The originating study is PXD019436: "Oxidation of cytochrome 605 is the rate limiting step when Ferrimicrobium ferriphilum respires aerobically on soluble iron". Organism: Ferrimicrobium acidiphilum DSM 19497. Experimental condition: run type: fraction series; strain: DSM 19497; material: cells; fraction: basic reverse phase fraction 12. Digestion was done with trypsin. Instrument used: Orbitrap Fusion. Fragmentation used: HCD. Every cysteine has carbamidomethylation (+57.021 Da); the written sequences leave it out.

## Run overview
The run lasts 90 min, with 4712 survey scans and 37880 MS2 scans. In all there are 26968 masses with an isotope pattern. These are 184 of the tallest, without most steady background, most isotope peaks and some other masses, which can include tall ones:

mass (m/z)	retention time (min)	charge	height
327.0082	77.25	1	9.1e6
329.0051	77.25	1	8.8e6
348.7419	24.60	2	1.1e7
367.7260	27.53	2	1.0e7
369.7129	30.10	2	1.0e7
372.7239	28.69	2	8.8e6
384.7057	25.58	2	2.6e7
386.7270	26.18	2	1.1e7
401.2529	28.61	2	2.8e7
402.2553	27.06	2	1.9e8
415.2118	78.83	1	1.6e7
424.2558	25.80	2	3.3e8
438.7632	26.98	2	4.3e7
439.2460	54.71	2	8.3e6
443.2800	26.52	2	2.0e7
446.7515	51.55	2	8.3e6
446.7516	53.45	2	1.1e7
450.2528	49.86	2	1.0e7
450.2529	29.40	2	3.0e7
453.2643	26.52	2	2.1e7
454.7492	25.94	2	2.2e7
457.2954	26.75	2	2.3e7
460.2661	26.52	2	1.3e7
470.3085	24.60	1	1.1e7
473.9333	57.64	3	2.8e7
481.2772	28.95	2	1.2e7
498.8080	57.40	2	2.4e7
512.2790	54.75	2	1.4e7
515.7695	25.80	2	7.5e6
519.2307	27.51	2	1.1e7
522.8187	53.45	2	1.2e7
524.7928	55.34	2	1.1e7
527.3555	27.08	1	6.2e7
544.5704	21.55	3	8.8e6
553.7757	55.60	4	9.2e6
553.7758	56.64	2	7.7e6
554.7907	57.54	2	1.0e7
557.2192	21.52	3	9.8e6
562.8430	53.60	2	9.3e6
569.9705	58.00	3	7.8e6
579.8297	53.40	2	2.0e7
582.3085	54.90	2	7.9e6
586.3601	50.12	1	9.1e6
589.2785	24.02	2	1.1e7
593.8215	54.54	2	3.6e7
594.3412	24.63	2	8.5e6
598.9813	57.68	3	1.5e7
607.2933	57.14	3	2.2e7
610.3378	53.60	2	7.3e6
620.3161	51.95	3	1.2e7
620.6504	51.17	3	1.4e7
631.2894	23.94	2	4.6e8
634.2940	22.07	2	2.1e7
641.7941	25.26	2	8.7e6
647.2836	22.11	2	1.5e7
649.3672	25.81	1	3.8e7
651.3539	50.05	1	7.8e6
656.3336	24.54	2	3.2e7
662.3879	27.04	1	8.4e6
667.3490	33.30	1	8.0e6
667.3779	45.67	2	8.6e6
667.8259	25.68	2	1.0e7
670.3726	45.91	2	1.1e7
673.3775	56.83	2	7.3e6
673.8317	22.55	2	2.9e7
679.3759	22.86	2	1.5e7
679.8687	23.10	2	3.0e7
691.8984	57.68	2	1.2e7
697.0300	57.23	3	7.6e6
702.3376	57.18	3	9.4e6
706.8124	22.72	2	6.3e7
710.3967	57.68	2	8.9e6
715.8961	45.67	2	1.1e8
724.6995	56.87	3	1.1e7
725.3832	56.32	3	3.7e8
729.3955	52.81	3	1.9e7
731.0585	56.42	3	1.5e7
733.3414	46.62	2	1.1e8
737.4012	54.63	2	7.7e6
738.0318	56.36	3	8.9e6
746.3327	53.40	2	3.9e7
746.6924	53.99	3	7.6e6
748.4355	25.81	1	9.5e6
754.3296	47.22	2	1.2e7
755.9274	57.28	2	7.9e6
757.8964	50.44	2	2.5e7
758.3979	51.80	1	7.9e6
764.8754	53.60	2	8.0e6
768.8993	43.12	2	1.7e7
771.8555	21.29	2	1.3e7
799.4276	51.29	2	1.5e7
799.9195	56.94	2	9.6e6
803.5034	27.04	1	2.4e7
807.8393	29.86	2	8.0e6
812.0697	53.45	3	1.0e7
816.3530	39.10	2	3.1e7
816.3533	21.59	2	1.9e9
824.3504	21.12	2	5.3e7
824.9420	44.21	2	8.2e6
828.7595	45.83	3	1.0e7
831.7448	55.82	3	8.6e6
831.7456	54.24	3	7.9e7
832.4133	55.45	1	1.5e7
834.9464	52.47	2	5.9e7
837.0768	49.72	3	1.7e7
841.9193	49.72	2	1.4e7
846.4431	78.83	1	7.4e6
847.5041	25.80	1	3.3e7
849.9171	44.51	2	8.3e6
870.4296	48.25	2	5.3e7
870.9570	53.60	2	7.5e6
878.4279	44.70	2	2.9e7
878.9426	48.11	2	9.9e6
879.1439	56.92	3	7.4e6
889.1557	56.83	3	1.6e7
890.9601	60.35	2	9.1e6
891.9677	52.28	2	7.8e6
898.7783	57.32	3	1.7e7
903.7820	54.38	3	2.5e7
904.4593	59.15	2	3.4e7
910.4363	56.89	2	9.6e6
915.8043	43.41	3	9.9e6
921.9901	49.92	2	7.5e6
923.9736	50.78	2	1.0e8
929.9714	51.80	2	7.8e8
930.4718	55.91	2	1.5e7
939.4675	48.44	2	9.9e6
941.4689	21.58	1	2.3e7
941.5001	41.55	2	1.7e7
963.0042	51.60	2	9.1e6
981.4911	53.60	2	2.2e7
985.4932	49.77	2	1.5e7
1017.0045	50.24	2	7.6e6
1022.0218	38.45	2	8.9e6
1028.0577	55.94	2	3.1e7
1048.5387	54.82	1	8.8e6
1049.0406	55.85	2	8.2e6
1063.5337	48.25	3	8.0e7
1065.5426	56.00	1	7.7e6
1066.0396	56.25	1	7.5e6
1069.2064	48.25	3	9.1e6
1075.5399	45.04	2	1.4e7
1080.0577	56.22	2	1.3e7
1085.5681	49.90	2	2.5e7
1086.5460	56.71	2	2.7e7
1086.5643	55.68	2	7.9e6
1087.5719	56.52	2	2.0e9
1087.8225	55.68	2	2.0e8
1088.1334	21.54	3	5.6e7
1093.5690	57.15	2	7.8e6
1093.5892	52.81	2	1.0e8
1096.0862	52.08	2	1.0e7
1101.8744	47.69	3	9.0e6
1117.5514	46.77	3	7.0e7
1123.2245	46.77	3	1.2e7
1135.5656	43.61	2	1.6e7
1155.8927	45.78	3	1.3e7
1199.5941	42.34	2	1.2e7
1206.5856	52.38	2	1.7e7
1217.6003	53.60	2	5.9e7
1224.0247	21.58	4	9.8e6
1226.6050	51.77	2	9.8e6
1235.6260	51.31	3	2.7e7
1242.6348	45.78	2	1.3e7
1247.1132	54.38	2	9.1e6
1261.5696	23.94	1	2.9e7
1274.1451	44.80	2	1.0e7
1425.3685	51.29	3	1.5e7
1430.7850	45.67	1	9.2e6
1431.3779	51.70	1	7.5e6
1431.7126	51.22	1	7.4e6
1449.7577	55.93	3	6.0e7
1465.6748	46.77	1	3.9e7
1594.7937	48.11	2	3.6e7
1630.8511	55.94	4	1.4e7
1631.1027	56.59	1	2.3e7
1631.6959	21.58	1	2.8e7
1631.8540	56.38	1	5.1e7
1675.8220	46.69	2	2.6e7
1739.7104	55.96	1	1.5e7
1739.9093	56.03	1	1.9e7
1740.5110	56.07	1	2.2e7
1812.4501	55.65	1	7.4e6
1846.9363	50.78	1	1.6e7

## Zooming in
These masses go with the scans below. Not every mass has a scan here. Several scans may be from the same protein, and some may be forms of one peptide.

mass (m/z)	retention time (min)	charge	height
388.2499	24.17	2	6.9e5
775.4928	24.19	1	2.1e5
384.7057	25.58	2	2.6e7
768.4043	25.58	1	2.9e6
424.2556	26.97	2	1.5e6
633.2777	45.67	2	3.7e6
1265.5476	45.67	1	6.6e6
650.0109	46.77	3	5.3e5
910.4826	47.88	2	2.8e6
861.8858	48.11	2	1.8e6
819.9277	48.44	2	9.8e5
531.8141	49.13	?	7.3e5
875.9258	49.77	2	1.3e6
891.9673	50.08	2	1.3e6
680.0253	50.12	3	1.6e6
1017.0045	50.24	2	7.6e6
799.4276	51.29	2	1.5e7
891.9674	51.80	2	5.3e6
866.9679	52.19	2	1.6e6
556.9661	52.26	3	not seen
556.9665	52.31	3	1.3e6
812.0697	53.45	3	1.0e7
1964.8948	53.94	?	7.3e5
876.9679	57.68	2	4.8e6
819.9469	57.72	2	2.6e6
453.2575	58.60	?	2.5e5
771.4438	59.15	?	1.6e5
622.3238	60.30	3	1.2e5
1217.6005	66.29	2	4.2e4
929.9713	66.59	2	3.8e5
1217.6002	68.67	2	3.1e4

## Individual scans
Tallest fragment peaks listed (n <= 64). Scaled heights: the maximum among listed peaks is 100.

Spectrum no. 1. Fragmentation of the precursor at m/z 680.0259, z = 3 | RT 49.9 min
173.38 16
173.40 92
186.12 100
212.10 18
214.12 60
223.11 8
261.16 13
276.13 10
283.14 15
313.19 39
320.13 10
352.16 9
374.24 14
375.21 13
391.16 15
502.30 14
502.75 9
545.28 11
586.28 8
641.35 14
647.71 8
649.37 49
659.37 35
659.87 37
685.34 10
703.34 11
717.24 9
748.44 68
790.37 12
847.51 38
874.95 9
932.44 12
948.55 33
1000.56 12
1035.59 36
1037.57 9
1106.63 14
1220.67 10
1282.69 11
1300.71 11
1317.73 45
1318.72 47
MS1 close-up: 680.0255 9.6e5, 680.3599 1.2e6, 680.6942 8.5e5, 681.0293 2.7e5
Match: NVVSYSAPNASTVVFQLNK (99%)
Explained peaks: 186.12 -> a2 | 212.10 -> internal PN | 214.12 -> b2 | 261.16 -> y2 | 276.13 -> internal FQ | 283.14 -> internal APN | 313.19 -> b3 | 374.24 -> y3 | 502.30 -> y4 | 545.28 -> b5-H2O | 649.37 -> y5 | 659.37 -> y12++ | 659.87 -> y12++ iso1 | 703.34 -> b7-H2O | 748.44 -> y6 | 847.51 -> y7 | 932.44 -> b9 | 948.55 -> y8 | 1035.59 -> y9 | 1106.63 -> y10 | 1220.67 -> y11 | 1317.73 -> y12

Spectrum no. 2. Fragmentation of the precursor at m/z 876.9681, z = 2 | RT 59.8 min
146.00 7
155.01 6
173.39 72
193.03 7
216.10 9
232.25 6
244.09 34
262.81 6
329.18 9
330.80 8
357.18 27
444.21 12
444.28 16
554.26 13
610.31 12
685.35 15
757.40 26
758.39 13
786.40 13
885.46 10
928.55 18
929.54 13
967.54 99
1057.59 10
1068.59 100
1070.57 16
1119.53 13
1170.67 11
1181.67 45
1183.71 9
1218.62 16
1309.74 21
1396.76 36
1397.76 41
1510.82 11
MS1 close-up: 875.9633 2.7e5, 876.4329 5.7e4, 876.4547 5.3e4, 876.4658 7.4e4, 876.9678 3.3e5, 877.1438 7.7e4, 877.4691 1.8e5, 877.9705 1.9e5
Match: NELSQITPLPIAWDR (99%)
Explained peaks: 216.10 -> a2 | 244.09 -> b2 | 329.18 -> a3 | 357.18 -> b3 | 444.21 -> b4 | 554.26 -> b5-H2O | 685.35 -> b6 | 757.40 -> y6 | 786.40 -> b7 | 967.54 -> y8 | 1068.59 -> y9 | 1181.67 -> y10 | 1309.74 -> y11 | 1396.76 -> y12 | 1397.76 -> y12 iso1

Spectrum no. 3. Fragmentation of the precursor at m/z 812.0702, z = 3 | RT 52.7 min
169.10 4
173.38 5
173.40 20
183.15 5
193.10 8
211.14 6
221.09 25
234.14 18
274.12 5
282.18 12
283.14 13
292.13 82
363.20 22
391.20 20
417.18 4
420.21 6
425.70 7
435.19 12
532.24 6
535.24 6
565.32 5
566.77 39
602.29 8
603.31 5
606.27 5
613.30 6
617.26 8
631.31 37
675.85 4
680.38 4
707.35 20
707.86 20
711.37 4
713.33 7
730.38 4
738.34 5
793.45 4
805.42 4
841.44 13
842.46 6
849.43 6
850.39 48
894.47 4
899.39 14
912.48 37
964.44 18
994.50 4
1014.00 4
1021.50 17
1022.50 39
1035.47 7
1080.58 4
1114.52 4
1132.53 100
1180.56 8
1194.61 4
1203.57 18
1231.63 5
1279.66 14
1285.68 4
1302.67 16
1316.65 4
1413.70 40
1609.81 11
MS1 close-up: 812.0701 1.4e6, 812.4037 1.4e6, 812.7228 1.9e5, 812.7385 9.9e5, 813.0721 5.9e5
Match: GYAVPSYSPVPLAPANPFADAN(deam)SK (98%)
Explained peaks: 169.10 -> internal AP | 183.15 -> internal PL-CO | 193.10 -> a2 | 211.14 -> internal PL | 221.09 -> b2 | 234.14 -> y2 | 274.12 -> b3-H2O | 282.18 -> internal PLA | 283.14 -> internal PAN | 292.13 -> b3 | 363.20 -> a4 | 391.20 -> b4 | 420.21 -> y4 | 425.70 -> y8++ | 435.19 -> internal PSYS | 532.24 -> internal PSYSP | 535.24 -> y5 | 566.77 -> y11++ | 602.29 -> y12++ | 606.27 -> y6 | 617.26 -> internal PFADAN(deam) | 631.31 -> internal PSYSPV | 707.35 -> y14++ | 707.86 -> y14++ iso1 | 738.34 -> b7 | 805.42 -> y16++ | 850.39 -> y8 | 964.44 -> y9 | 1021.50 -> b10 | 1022.50 -> y20++ | 1035.47 -> y10 | 1114.52 -> y11-H2O | 1132.53 -> y11 | 1203.57 -> y12 | 1231.63 -> b12 | 1302.67 -> b13 | 1316.65 -> y13 | 1413.70 -> y14 | 1609.81 -> y16

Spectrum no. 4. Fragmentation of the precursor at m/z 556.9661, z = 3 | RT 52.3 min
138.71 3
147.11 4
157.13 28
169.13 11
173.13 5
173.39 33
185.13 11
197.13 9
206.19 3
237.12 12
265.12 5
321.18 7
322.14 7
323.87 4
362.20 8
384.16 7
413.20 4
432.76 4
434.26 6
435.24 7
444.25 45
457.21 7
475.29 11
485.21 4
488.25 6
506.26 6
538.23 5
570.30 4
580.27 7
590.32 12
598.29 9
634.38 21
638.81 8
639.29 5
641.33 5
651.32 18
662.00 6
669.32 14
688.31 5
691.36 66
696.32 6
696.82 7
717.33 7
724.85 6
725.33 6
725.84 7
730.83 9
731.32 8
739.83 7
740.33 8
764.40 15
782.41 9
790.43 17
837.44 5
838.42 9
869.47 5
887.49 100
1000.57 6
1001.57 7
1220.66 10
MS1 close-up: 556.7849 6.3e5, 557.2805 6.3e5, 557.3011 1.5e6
Match: AITYGYLPVTDLSQK (99%)
Explained peaks: 147.11 -> y1 | 157.13 -> a2 | 169.13 -> internal PV-CO | 185.13 -> b2 | 197.13 -> internal PV | 237.12 -> internal TY-CO | 265.12 -> internal TY | 322.14 -> internal TYG | 362.20 -> y3 | 413.20 -> internal PVTD | 435.24 -> y8-H2O++ | 444.25 -> y8++ | 475.29 -> y4 | 485.21 -> internal TYGY | 488.25 -> b5-H2O | 506.26 -> b5 | 590.32 -> y5 | 641.33 -> a6 | 651.32 -> b6-H2O | 669.32 -> b6 | 691.36 -> y6 | 764.40 -> b7-H2O | 782.41 -> b7 | 790.43 -> y7 | 869.47 -> y8-H2O | 887.49 -> y8 | 1000.57 -> y9 | 1001.57 -> y9 iso1 | 1220.66 -> y11

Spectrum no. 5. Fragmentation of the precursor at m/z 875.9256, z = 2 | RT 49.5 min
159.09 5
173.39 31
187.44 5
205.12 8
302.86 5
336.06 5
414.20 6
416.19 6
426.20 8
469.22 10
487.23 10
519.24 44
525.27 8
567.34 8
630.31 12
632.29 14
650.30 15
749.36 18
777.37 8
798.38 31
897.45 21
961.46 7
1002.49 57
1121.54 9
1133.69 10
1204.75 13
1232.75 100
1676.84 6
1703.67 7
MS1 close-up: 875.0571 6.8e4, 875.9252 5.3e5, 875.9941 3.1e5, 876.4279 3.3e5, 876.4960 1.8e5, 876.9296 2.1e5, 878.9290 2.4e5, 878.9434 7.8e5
Match: SAWAAYVPGAFPDNVVS (90%)
Explained peaks: 159.09 -> imm(W) | 205.12 -> y2 | 416.19 -> b4 | 426.20 -> internal PDNV | 469.22 -> b5-H2O | 487.23 -> b5 | 525.27 -> internal PDNVV | 630.31 -> y6 | 632.29 -> b6-H2O | 650.30 -> b6 | 749.36 -> b7 | 777.37 -> y7 | 1002.49 -> y10 | 1121.54 -> b11

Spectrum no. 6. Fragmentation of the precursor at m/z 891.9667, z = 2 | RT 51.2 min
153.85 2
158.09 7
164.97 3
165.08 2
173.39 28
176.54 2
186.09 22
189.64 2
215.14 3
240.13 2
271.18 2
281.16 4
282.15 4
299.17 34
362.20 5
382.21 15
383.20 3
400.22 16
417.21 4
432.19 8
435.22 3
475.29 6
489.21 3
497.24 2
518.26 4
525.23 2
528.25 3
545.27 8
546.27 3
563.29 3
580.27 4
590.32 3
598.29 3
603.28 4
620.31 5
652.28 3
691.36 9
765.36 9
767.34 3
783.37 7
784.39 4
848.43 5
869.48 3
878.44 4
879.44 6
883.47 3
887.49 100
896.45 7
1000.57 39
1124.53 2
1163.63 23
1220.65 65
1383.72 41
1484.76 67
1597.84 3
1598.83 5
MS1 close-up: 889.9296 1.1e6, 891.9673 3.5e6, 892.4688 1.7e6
Against scan 4, this peptide measures about 114.04 Da heavier. The peaks in common include scan 4's y3, y4, y5, y6, y8, y9 and y11. Shifted by that mass: that scan's b2 to 299.17 (b3 here), b5 to 620.31 (b6 here), b6 to 783.37 (b7 here), b7 to 896.45 (b8 here).
Match: NAITYGYLPVTDLSQK (99%)
Explained peaks: 158.09 -> a2 | 186.09 -> b2 | 215.14 -> internal IT | 271.18 -> a3 | 281.16 -> b3-H2O | 282.15 -> b3-NH3 | 299.17 -> b3 | 362.20 -> y3 | 382.21 -> b4-H2O | 400.22 -> b4 | 475.29 -> y4 | 497.24 -> internal YGYL | 545.27 -> b5-H2O | 563.29 -> b5 | 590.32 -> y5 | 603.28 -> b6-NH3 | 620.31 -> b6 | 691.36 -> y6 | 765.36 -> b7-H2O | 783.37 -> b7 | 869.48 -> y8-H2O | 878.44 -> b8-H2O | 887.49 -> y8 | 896.45 -> b8 | 1000.57 -> y9 | 1163.63 -> y10 | 1220.65 -> y11 | 1383.72 -> y12 | 1484.76 -> y13 | 1597.84 -> y14

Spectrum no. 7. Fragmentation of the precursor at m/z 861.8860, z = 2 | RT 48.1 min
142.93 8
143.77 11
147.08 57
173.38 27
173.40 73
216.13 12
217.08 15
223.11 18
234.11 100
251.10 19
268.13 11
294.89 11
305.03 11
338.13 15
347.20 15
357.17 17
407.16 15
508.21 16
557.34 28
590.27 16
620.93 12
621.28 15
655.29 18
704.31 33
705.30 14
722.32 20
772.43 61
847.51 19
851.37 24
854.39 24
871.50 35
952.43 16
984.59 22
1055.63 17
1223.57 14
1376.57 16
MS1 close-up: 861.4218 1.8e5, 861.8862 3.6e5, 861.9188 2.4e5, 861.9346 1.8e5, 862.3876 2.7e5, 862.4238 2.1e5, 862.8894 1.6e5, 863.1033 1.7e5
Match: SYSPTWFTYNELSQ (99%)
Explained peaks: 147.08 -> y1 | 217.08 -> y2-NH3 | 223.11 -> a2 | 234.11 -> y2 | 251.10 -> b2 | 338.13 -> b3 | 347.20 -> y3 | 357.17 -> internal NEL | 407.16 -> internal YNE | 508.21 -> internal TYNE | 590.27 -> y5 | 704.31 -> b6-H2O | 722.32 -> b6 | 851.37 -> b7-H2O | 854.39 -> y7 | 952.43 -> b8-H2O | 1376.57 -> b11

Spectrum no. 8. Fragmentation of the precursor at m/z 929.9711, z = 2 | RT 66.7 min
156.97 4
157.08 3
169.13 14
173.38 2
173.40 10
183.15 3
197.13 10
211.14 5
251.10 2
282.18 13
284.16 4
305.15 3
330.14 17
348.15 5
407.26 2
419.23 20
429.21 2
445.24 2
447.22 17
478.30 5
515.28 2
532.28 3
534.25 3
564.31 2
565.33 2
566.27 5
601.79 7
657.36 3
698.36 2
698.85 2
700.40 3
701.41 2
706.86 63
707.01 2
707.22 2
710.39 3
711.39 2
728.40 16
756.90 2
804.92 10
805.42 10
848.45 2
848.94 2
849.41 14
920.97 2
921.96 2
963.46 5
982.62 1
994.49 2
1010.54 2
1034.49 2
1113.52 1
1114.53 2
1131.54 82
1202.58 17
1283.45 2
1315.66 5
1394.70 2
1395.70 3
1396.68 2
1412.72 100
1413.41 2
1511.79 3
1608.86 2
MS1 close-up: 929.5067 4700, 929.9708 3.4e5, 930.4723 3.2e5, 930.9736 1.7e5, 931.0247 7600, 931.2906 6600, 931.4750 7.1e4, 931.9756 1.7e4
Match: YSPVPLAPANPFADANSK (99%)
Explained peaks: 169.13 -> internal PV-CO | 183.15 -> internal PL-CO | 197.13 -> internal PV | 211.14 -> internal PL | 251.10 -> b2 | 282.18 -> internal PLA | 284.16 -> internal SPV | 330.14 -> b3-H2O | 348.15 -> b3 | 407.26 -> internal PVPL | 419.23 -> y4 | 429.21 -> b4-H2O | 447.22 -> b4 | 478.30 -> internal PVPLA | 534.25 -> y5 | 564.31 -> internal PLAPAN | 566.27 -> y11++ | 601.79 -> y12++ | 657.36 -> b6 | 700.40 -> a7 | 706.86 -> y14++ | 710.39 -> b7-H2O | 728.40 -> b7 | 804.92 -> y16++ | 805.42 -> y16++ iso1 | 848.45 -> y17++ | 848.94 -> y17++ iso1 | 849.41 -> y8 | 920.97 -> p-H2O++ | 963.46 -> y9 | 1010.54 -> b10 | 1034.49 -> y10 | 1131.54 -> y11 | 1202.58 -> y12 | 1315.66 -> y13 | 1394.70 -> y14-H2O | 1395.70 -> y14-NH3 | 1412.72 -> y14 | 1511.79 -> y15

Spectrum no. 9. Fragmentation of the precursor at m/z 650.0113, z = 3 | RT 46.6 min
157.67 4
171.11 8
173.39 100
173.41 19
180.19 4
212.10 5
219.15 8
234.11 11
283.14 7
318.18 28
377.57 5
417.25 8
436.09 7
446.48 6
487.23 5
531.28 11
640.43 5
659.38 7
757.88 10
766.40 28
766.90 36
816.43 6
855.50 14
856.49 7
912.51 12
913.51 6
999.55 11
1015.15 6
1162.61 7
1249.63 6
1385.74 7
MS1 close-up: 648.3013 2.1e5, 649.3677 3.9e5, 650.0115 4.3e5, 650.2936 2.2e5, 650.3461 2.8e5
Match: AVFVPNASYSGPVKPSLSQ (99%)
Explained peaks: 171.11 -> b2 | 212.10 -> internal PN | 234.11 -> y2 | 283.14 -> internal PNA | 318.18 -> b3 | 417.25 -> b4 | 531.28 -> y5 | 659.38 -> y6 | 757.88 -> y15-NH3++ | 766.40 -> y15++ | 766.90 -> y15++ iso1 | 855.50 -> y8 | 912.51 -> y9 | 999.55 -> y10 | 1162.61 -> y11 | 1249.63 -> y12

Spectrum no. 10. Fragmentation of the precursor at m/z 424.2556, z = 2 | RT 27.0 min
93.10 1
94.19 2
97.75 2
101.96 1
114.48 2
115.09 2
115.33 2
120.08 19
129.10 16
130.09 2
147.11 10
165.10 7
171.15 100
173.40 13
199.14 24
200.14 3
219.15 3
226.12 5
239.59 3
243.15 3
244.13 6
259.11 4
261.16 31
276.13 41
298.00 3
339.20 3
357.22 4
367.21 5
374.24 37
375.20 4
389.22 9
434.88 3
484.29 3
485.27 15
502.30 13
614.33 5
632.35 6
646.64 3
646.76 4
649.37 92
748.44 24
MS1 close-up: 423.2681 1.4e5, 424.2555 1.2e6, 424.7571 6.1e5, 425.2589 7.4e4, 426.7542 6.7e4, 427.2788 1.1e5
Against scan 1, the neutral mass is about 1190.56 Da lighter. Recurring here: scan 1's y2, y3, y4, y5 and y6.
Match: VVFQLNK (99%)
Explained peaks: 120.08 -> imm(F) | 129.10 -> y1-H2O | 130.09 -> y1-NH3 | 147.11 -> y1 | 171.15 -> a2 | 199.14 -> b2 | 243.15 -> y2-H2O | 244.13 -> y2-NH3 | 261.16 -> y2 | 276.13 -> internal FQ | 374.24 -> y3 | 375.20 -> internal VFQ | 389.22 -> internal FQL | 484.29 -> y4-H2O | 485.27 -> y4-NH3 | 502.30 -> y4 | 649.37 -> y5 | 748.44 -> y6

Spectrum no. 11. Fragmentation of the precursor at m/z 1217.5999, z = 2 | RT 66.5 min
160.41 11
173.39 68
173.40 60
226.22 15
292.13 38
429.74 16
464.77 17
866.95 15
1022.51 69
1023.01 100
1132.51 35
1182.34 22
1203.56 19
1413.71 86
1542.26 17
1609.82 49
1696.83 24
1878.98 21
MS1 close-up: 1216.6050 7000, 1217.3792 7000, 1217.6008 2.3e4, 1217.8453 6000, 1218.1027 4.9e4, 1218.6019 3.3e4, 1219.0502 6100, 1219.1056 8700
Match: GYAVPSYSPVPLAPAN(deam)PFADANSK (50%); alternatively GYAVPSYSPVPLAPANPFADAN(deam)SK (30%); alternatively something unlisted (20%)
Localization is not certain.
Explained peaks, taking the likeliest candidate: 292.13 -> b3 | 1022.51 -> y20++ | 1023.01 -> y20++ iso1 | 1132.51 -> y11 | 1203.56 -> y12 | 1413.71 -> y14 | 1609.82 -> y16 | 1696.83 -> y17

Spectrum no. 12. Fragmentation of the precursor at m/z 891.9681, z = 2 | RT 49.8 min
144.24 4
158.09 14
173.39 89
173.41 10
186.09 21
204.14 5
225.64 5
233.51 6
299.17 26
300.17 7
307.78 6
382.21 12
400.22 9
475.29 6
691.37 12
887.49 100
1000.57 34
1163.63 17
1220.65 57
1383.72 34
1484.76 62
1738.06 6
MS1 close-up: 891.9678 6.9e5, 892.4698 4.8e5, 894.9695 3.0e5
The same precursor as scan 6. The peaks in common include that scan's y4, y6, y8, y9, y10, y11, y12 and y13.
Match: NAITYGYLPVTDLSQK (99%)
Explained peaks: 158.09 -> a2 | 186.09 -> b2 | 299.17 -> b3 | 382.21 -> b4-H2O | 400.22 -> b4 | 475.29 -> y4 | 691.37 -> y6 | 887.49 -> y8 | 1000.57 -> y9 | 1163.63 -> y10 | 1220.65 -> y11 | 1383.72 -> y12 | 1484.76 -> y13

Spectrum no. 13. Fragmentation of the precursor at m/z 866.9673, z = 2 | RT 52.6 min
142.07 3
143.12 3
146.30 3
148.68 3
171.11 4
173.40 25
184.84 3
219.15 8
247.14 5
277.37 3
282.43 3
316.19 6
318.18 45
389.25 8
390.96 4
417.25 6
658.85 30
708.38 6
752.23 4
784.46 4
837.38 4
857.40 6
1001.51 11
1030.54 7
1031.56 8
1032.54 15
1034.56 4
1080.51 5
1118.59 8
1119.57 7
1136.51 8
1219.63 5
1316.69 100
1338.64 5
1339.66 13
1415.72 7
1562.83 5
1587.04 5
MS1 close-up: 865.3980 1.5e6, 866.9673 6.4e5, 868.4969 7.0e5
Against scan 9, this peptide measures about 215.09 Da lighter. Shared peaks include scan 9's b2, b3 and b4. Shifted by that mass, divided by the ion's charge: that scan's y5 to 316.19 (y3 here), y10 to 784.46 (y8 here), y12 to 1034.56 (y10 here), y15++ to 658.85 (y13++ here).
Match: AVFVPNASYSGPVKPSL (90%)
Explained peaks: 143.12 -> a2 | 171.11 -> b2 | 219.15 -> internal VF-CO | 247.14 -> internal VF | 316.19 -> y3 | 318.18 -> b3 | 389.25 -> a4 | 417.25 -> b4 | 658.85 -> y13++ | 708.38 -> y14++ | 784.46 -> y8 | 1034.56 -> y10 | 1219.63 -> y12 | 1316.69 -> y13 | 1562.83 -> y15

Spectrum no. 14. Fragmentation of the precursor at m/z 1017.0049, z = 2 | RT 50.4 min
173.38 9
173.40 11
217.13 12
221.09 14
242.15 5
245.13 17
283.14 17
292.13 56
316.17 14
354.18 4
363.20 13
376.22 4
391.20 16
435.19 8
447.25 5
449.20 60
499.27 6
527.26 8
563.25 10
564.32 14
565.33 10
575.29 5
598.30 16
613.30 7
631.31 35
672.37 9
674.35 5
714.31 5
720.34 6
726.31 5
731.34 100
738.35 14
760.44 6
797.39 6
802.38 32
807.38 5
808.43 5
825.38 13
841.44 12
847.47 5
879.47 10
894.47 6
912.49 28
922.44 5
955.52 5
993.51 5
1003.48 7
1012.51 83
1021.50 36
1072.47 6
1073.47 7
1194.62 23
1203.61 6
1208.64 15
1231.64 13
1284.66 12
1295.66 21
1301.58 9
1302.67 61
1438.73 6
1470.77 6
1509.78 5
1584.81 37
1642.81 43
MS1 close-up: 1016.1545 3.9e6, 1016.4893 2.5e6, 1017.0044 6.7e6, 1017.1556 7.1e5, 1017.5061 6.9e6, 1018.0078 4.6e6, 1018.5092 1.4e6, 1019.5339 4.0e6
Relative to scan 3, this peptide measures about 401.19 Da lighter. Recurring here: that scan's b2, b3, b4, b7, b10, b12 and b13. Shifted by that mass: scan 3's y8 to 449.20 (y4 here), y9 to 563.25 (y5 here), y11 to 731.34 (y7 here), y12 to 802.38 (y8 here), y14 to 1012.51 (y10 here).
Match: GYAVPSYSPVPLAPANPFAD (99%)
Explained peaks: 217.13 -> internal PF-CO | 221.09 -> b2 | 245.13 -> internal PF | 283.14 -> internal PAN | 292.13 -> b3 | 316.17 -> internal PFA | 354.18 -> internal APAN | 363.20 -> a4 | 391.20 -> b4 | 435.19 -> internal PSYS | 449.20 -> y4 | 527.26 -> internal PANPF | 563.25 -> y5 | 564.32 -> internal PLAPAN | 575.29 -> b6 | 598.30 -> internal PANPFA | 631.31 -> internal PSYSPV | 714.31 -> y7-NH3 | 720.34 -> b7-H2O | 731.34 -> y7 | 738.35 -> b7 | 797.39 -> a8 | 802.38 -> y8 | 807.38 -> b8-H2O | 825.38 -> b8 | 922.44 -> b9 | 1003.48 -> b10-H2O | 1012.51 -> y10 | 1021.50 -> b10 | 1208.64 -> y12 | 1231.64 -> b12 | 1284.66 -> b13-H2O | 1295.66 -> y13 | 1302.67 -> b13 | 1470.77 -> b15 | 1584.81 -> b16 | 1642.81 -> y16

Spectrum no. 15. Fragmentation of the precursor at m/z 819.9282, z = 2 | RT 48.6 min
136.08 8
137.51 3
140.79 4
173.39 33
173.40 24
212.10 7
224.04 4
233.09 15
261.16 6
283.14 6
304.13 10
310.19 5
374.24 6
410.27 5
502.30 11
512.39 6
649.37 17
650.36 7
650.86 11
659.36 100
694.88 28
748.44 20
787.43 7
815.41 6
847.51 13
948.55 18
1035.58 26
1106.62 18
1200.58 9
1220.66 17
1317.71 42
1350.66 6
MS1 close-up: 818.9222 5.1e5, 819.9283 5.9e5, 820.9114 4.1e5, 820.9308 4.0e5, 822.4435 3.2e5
Compared with scan 1, this peptide measures about 399.21 Da lighter. The peaks in common include that scan's y6, y7, y8, y9, y10, y11, y12 and y12++.
Match: YSAPNASTVVFQLNK (99%)
Explained peaks: 136.08 -> imm(Y) | 212.10 -> internal PN | 233.09 -> b2-H2O | 261.16 -> y2 | 283.14 -> internal APN | 304.13 -> b3-H2O | 374.24 -> y3 | 502.30 -> y4 | 649.37 -> y5 | 650.36 -> y12-H2O++ | 650.86 -> y12-NH3++ | 659.36 -> y12++ | 694.88 -> y13++ | 748.44 -> y6 | 847.51 -> y7 | 948.55 -> y8 | 1035.58 -> y9 | 1106.62 -> y10 | 1220.66 -> y11 | 1317.71 -> y12

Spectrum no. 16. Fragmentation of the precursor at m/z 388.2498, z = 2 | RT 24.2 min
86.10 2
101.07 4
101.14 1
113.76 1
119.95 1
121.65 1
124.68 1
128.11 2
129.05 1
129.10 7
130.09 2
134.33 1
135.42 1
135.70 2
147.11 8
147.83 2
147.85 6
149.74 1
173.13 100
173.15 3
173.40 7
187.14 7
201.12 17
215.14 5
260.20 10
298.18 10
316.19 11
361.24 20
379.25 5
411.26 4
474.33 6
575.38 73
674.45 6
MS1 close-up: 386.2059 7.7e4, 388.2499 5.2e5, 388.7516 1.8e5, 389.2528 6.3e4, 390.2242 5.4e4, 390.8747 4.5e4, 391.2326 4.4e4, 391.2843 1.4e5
Match: TVTITLK (99%)
Explained peaks: 86.10 -> imm(L/I) | 129.10 -> y1-H2O | 130.09 -> y1-NH3 | 147.11 -> y1 | 173.13 -> a2 | 187.14 -> internal TI-CO | 201.12 -> b2 | 215.14 -> internal TI | 260.20 -> y2 | 298.18 -> internal TIT-H2O | 316.19 -> internal TIT | 361.24 -> y3 | 379.25 -> p-H2O++ | 474.33 -> y4 | 575.38 -> y5 | 674.45 -> y6

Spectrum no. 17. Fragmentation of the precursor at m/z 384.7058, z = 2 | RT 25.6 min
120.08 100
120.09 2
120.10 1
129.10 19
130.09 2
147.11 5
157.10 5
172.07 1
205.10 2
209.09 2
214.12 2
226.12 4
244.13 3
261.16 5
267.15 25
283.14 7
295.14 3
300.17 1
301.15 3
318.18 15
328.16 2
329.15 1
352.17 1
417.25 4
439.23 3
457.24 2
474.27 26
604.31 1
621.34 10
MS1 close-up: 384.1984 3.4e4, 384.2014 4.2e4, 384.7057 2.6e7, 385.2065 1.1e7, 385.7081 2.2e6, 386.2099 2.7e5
Match: FFGVGNK (99%)
Explained peaks: 120.08 -> imm(F) | 129.10 -> y1-H2O | 130.09 -> y1-NH3 | 147.11 -> y1 | 157.10 -> internal GV | 172.07 -> internal GN | 205.10 -> internal FG | 214.12 -> internal GVG | 244.13 -> y2-NH3 | 261.16 -> y2 | 267.15 -> a2 | 295.14 -> b2 | 300.17 -> y3-H2O | 301.15 -> y3-NH3 | 318.18 -> y3 | 328.16 -> internal GVGN | 352.17 -> b3 | 417.25 -> y4 | 457.24 -> y5-NH3 | 474.27 -> y5 | 604.31 -> y6-NH3 | 621.34 -> y6

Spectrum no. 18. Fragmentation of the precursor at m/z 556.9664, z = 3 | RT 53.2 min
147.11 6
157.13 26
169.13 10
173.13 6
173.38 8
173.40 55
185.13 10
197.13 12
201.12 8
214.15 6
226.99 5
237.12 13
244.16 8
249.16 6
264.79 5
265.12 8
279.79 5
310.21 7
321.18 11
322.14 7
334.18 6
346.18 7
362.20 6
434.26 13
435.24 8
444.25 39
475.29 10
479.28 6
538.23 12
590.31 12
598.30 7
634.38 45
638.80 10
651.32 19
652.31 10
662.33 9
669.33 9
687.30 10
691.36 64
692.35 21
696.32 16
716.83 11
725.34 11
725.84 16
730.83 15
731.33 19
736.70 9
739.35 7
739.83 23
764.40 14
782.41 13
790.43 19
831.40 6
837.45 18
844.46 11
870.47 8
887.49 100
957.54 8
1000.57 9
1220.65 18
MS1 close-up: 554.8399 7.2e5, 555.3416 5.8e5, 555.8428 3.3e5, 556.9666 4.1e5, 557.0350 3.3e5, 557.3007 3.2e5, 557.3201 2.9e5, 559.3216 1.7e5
The same precursor as scan 4. Recurring here: that scan's y4, y5, y6, y7, y8, y8++, y9 and y11.
Match: AITYGYLPVTDLSQK (99%)
Explained peaks: 147.11 -> y1 | 157.13 -> a2 | 169.13 -> internal PV-CO | 173.13 -> internal VT-CO | 185.13 -> b2 | 197.13 -> internal PV | 201.12 -> internal VT | 237.12 -> internal TY-CO | 265.12 -> internal TY | 310.21 -> internal LPV | 322.14 -> internal TYG | 334.18 -> internal GYL | 346.18 -> y6++ | 362.20 -> y3 | 435.24 -> y8-H2O++ | 444.25 -> y8++ | 475.29 -> y4 | 590.31 -> y5 | 651.32 -> b6-H2O | 669.33 -> b6 | 691.36 -> y6 | 692.35 -> y12++ | 764.40 -> b7-H2O | 782.41 -> b7 | 790.43 -> y7 | 887.49 -> y8 | 1000.57 -> y9 | 1220.65 -> y11

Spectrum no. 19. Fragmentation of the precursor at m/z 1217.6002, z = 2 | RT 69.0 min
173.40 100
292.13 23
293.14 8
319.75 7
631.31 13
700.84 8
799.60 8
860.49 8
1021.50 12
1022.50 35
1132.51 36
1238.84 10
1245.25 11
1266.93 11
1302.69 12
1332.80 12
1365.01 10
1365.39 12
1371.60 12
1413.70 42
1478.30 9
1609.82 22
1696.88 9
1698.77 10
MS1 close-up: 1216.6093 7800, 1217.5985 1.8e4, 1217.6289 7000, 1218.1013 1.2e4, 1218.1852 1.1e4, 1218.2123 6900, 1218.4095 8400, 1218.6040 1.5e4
Match: GYAVPSYSPVPLAPANPFADAN(deam)SK (40%); alternatively GYAVPSYSPVPLAPAN(deam)PFADANSK (35%); alternatively something unlisted (25%)
Localization is not certain.
Explained peaks, taking the likeliest candidate: 292.13 -> b3 | 631.31 -> internal PSYSPV | 1021.50 -> b10 | 1022.50 -> y20++ | 1132.51 -> y11 | 1302.69 -> b13 | 1413.70 -> y14 | 1609.82 -> y16 | 1696.88 -> y17

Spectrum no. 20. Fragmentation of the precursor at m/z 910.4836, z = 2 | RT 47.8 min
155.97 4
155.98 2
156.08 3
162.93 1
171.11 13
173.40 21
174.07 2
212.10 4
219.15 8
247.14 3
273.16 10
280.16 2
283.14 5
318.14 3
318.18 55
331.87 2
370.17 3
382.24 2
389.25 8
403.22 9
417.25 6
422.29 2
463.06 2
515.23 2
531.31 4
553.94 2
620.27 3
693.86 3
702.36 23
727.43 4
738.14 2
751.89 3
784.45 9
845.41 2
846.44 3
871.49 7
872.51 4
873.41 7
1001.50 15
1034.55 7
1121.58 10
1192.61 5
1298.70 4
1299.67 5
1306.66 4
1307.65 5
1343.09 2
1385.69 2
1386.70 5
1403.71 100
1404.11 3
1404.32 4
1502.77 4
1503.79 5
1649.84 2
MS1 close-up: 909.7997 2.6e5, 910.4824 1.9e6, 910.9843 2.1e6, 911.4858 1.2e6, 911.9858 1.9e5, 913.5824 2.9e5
Compared with scan 13, this peptide measures about 87.03 Da heavier. Recurring here: that scan's b2, b3 and b4. Moved by the same mass: that scan's y3 to 403.22 (y4 here), y8 to 871.49 (y9 here), y10 to 1121.58 (y11 here), y12 to 1306.66 (y13 here), y13 to 1403.71 (y14 here).
Match: AVFVPNASYSGPVKPSLS (99%)
Explained peaks: 171.11 -> b2 | 212.10 -> internal PN | 219.15 -> internal VF-CO | 247.14 -> internal VF | 283.14 -> internal PNA | 318.18 -> b3 | 370.17 -> internal PNAS | 382.24 -> internal GPVK | 389.25 -> a4 | 403.22 -> y4 | 417.25 -> b4 | 531.31 -> y5 | 620.27 -> internal PNASYS | 702.36 -> y14++ | 727.43 -> y7 | 751.89 -> y15++ | 784.45 -> y8 | 871.49 -> y9 | 1034.55 -> y10 | 1121.58 -> y11 | 1192.61 -> y12 | 1306.66 -> y13 | 1307.65 -> y13 iso1 | 1385.69 -> y14-H2O | 1386.70 -> y14-NH3 | 1403.71 -> y14 | 1502.77 -> y15 | 1503.79 -> y15 iso1 | 1649.84 -> y16

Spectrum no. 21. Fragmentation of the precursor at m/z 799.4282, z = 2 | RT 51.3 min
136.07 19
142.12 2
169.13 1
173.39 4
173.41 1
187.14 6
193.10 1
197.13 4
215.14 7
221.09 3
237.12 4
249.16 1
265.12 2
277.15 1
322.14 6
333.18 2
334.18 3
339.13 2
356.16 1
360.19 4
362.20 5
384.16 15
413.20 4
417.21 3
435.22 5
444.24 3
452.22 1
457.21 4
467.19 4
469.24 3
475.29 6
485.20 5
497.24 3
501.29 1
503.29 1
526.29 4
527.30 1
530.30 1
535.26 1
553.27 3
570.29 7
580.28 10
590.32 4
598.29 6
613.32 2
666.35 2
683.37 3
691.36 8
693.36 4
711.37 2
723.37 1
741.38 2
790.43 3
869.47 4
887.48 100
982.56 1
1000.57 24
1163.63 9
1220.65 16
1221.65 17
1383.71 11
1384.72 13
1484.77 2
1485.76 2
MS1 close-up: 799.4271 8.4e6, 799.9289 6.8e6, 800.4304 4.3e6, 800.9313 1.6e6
Relative to scan 4, the neutral mass is about 71.03 Da lighter. The peaks in common include scan 4's y4, y5, y6, y7, y8, y8++, y9 and y11. Moved by the same mass: scan 4's b5 to 435.22 (b4 here), b6 to 598.29 (b5 here), b7 to 711.37 (b6 here).
Match: ITYGYLPVTDLSQK (99%)
Explained peaks: 136.07 -> imm(Y) | 187.14 -> a2 | 193.10 -> internal YG-CO | 197.13 -> b2-H2O | 215.14 -> b2 | 221.09 -> internal YG | 237.12 -> internal TY-CO | 249.16 -> internal YL-CO | 265.12 -> internal TY | 277.15 -> internal YL | 322.14 -> internal TYG | 334.18 -> internal GYL | 360.19 -> b3-H2O | 362.20 -> y3 | 384.16 -> internal YGY | 413.20 -> internal PVTD | 417.21 -> b4-H2O | 435.22 -> b4 | 444.24 -> y8++ | 475.29 -> y4 | 485.20 -> internal TYGY | 497.24 -> internal YGYL | 526.29 -> internal PVTDL | 570.29 -> a5 | 580.28 -> b5-H2O | 590.32 -> y5 | 598.29 -> b5 | 613.32 -> internal PVTDLS | 683.37 -> a6 | 691.36 -> y6 | 693.36 -> b6-H2O | 711.37 -> b6 | 790.43 -> y7 | 869.47 -> y8-H2O | 887.48 -> y8 | 982.56 -> y9-H2O | 1000.57 -> y9 | 1163.63 -> y10 | 1220.65 -> y11 | 1221.65 -> y11 iso1 | 1383.71 -> y12 | 1384.72 -> y12 iso1 | 1484.77 -> y13 | 1485.76 -> y13 iso1

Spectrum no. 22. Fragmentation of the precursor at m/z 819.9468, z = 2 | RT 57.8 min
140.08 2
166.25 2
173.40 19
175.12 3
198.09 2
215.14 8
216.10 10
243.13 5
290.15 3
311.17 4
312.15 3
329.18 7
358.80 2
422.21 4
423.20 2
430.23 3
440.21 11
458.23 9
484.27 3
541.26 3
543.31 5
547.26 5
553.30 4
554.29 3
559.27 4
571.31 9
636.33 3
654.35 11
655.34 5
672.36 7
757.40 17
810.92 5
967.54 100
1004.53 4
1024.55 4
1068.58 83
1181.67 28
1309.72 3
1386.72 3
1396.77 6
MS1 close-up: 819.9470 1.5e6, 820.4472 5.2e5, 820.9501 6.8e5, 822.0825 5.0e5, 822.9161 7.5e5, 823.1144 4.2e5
Against scan 2, the neutral mass is about 114.04 Da lighter. Shared peaks include that scan's y6, y8, y9, y10, y11 and y12. Shifted by that mass: that scan's b3 to 243.13 (b2 here), b6 to 571.31 (b5 here), b7 to 672.36 (b6 here).
Match: ELSQITPLPIAWDR (99%)
Explained peaks: 175.12 -> y1 | 198.09 -> internal SQ-H2O | 215.14 -> a2 | 216.10 -> internal SQ | 243.13 -> b2 | 290.15 -> y2 | 311.17 -> internal LSQ-H2O | 312.15 -> b3-H2O | 329.18 -> internal LSQ | 430.23 -> a4 | 440.21 -> b4-H2O | 458.23 -> b4 | 484.27 -> y8++ | 543.31 -> a5 | 547.26 -> y4 | 553.30 -> b5-H2O | 571.31 -> b5 | 654.35 -> b6-H2O | 672.36 -> b6 | 757.40 -> y6 | 967.54 -> y8 | 1068.58 -> y9 | 1181.67 -> y10 | 1309.72 -> y11 | 1396.77 -> y12

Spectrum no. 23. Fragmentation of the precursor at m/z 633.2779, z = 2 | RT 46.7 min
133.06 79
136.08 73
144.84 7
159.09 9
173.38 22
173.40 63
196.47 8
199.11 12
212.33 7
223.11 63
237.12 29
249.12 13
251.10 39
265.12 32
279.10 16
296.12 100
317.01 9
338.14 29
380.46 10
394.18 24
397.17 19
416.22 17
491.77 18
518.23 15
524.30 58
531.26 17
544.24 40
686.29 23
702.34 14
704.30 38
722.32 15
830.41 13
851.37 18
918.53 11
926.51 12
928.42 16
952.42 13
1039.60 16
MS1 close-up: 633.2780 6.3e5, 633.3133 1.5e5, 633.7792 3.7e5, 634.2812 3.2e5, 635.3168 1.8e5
Against scan 7, this peptide measures about 457.22 Da lighter. Shared peaks include that scan's b2, b3 and b6. Moved by the same mass: scan 7's y7 to 397.17 (y3 here).
Match: SYSPTWFTYN (99%)
Explained peaks: 133.06 -> y1 | 136.08 -> imm(Y) | 159.09 -> imm(W) | 199.11 -> internal PT | 223.11 -> a2 | 237.12 -> internal TY-CO | 249.12 -> internal FT | 251.10 -> b2 | 265.12 -> internal TY | 279.10 -> y2-NH3 | 296.12 -> y2 | 338.14 -> b3 | 397.17 -> y3 | 544.24 -> y4 | 704.30 -> b6-H2O | 722.32 -> b6 | 851.37 -> b7-H2O | 928.42 -> y7 | 952.42 -> b8-H2O

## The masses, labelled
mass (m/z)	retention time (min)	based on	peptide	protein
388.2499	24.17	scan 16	TVTITLK	oppA
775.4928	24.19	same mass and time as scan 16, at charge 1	TVTITLK	oppA
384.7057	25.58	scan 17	FFGVGNK	oppA
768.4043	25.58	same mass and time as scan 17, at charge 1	FFGVGNK	oppA
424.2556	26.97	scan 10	VVFQLNK	oppA
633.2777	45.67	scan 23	SYSPTWFTYN	oppA
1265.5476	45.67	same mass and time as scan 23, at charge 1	SYSPTWFTYN	oppA
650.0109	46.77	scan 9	AVFVPNASYSGPVKPSLSQ	oppA
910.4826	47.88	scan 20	AVFVPNASYSGPVKPSLS	oppA
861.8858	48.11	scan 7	SYSPTWFTYNELSQ	oppA
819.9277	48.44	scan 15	YSAPNASTVVFQLNK	oppA
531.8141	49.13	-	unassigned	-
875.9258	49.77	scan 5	SAWAAYVPGAFPDNVVS	oppA
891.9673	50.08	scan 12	NAITYGYLPVTDLSQK	oppA
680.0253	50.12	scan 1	NVVSYSAPNASTVVFQLNK	oppA
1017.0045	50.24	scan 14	GYAVPSYSPVPLAPANPFAD	oppA
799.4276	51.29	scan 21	ITYGYLPVTDLSQK	oppA
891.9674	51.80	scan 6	NAITYGYLPVTDLSQK	oppA
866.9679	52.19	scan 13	AVFVPNASYSGPVKPSL	oppA
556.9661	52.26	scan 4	AITYGYLPVTDLSQK	oppA
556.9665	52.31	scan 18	AITYGYLPVTDLSQK	oppA
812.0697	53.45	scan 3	GYAVPSYSPVPLAPANPFADAN(deam)SK	oppA
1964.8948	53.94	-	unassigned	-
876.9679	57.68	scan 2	NELSQITPLPIAWDR	oppA
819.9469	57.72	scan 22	ELSQITPLPIAWDR	oppA
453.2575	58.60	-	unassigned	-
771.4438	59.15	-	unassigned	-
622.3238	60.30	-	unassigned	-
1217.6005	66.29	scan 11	GYAVPSYSPVPLAPAN(deam)PFADANSK (only a guess)	oppA, if the peptide is right
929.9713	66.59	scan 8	YSPVPLAPANPFADANSK	oppA
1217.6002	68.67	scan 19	GYAVPSYSPVPLAPANPFADAN(deam)SK (only a guess)	oppA, if the peptide is right

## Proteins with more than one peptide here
- Scans 1, 2, 3, 4, 5, 6, 7, 8, 9, 10, 12, 13, 14, 15, 16, 17, 18, 20, 21, 22 and 23: 19 peptides of Periplasmic oligopeptide-binding protein (oppA, A0A0D8FXN5). These scans cover residues 99-105, 126-132, 159-214, 278-296, 317-332 and 391-414 of its 626 residues. Scans 11 and 19 may belong here too.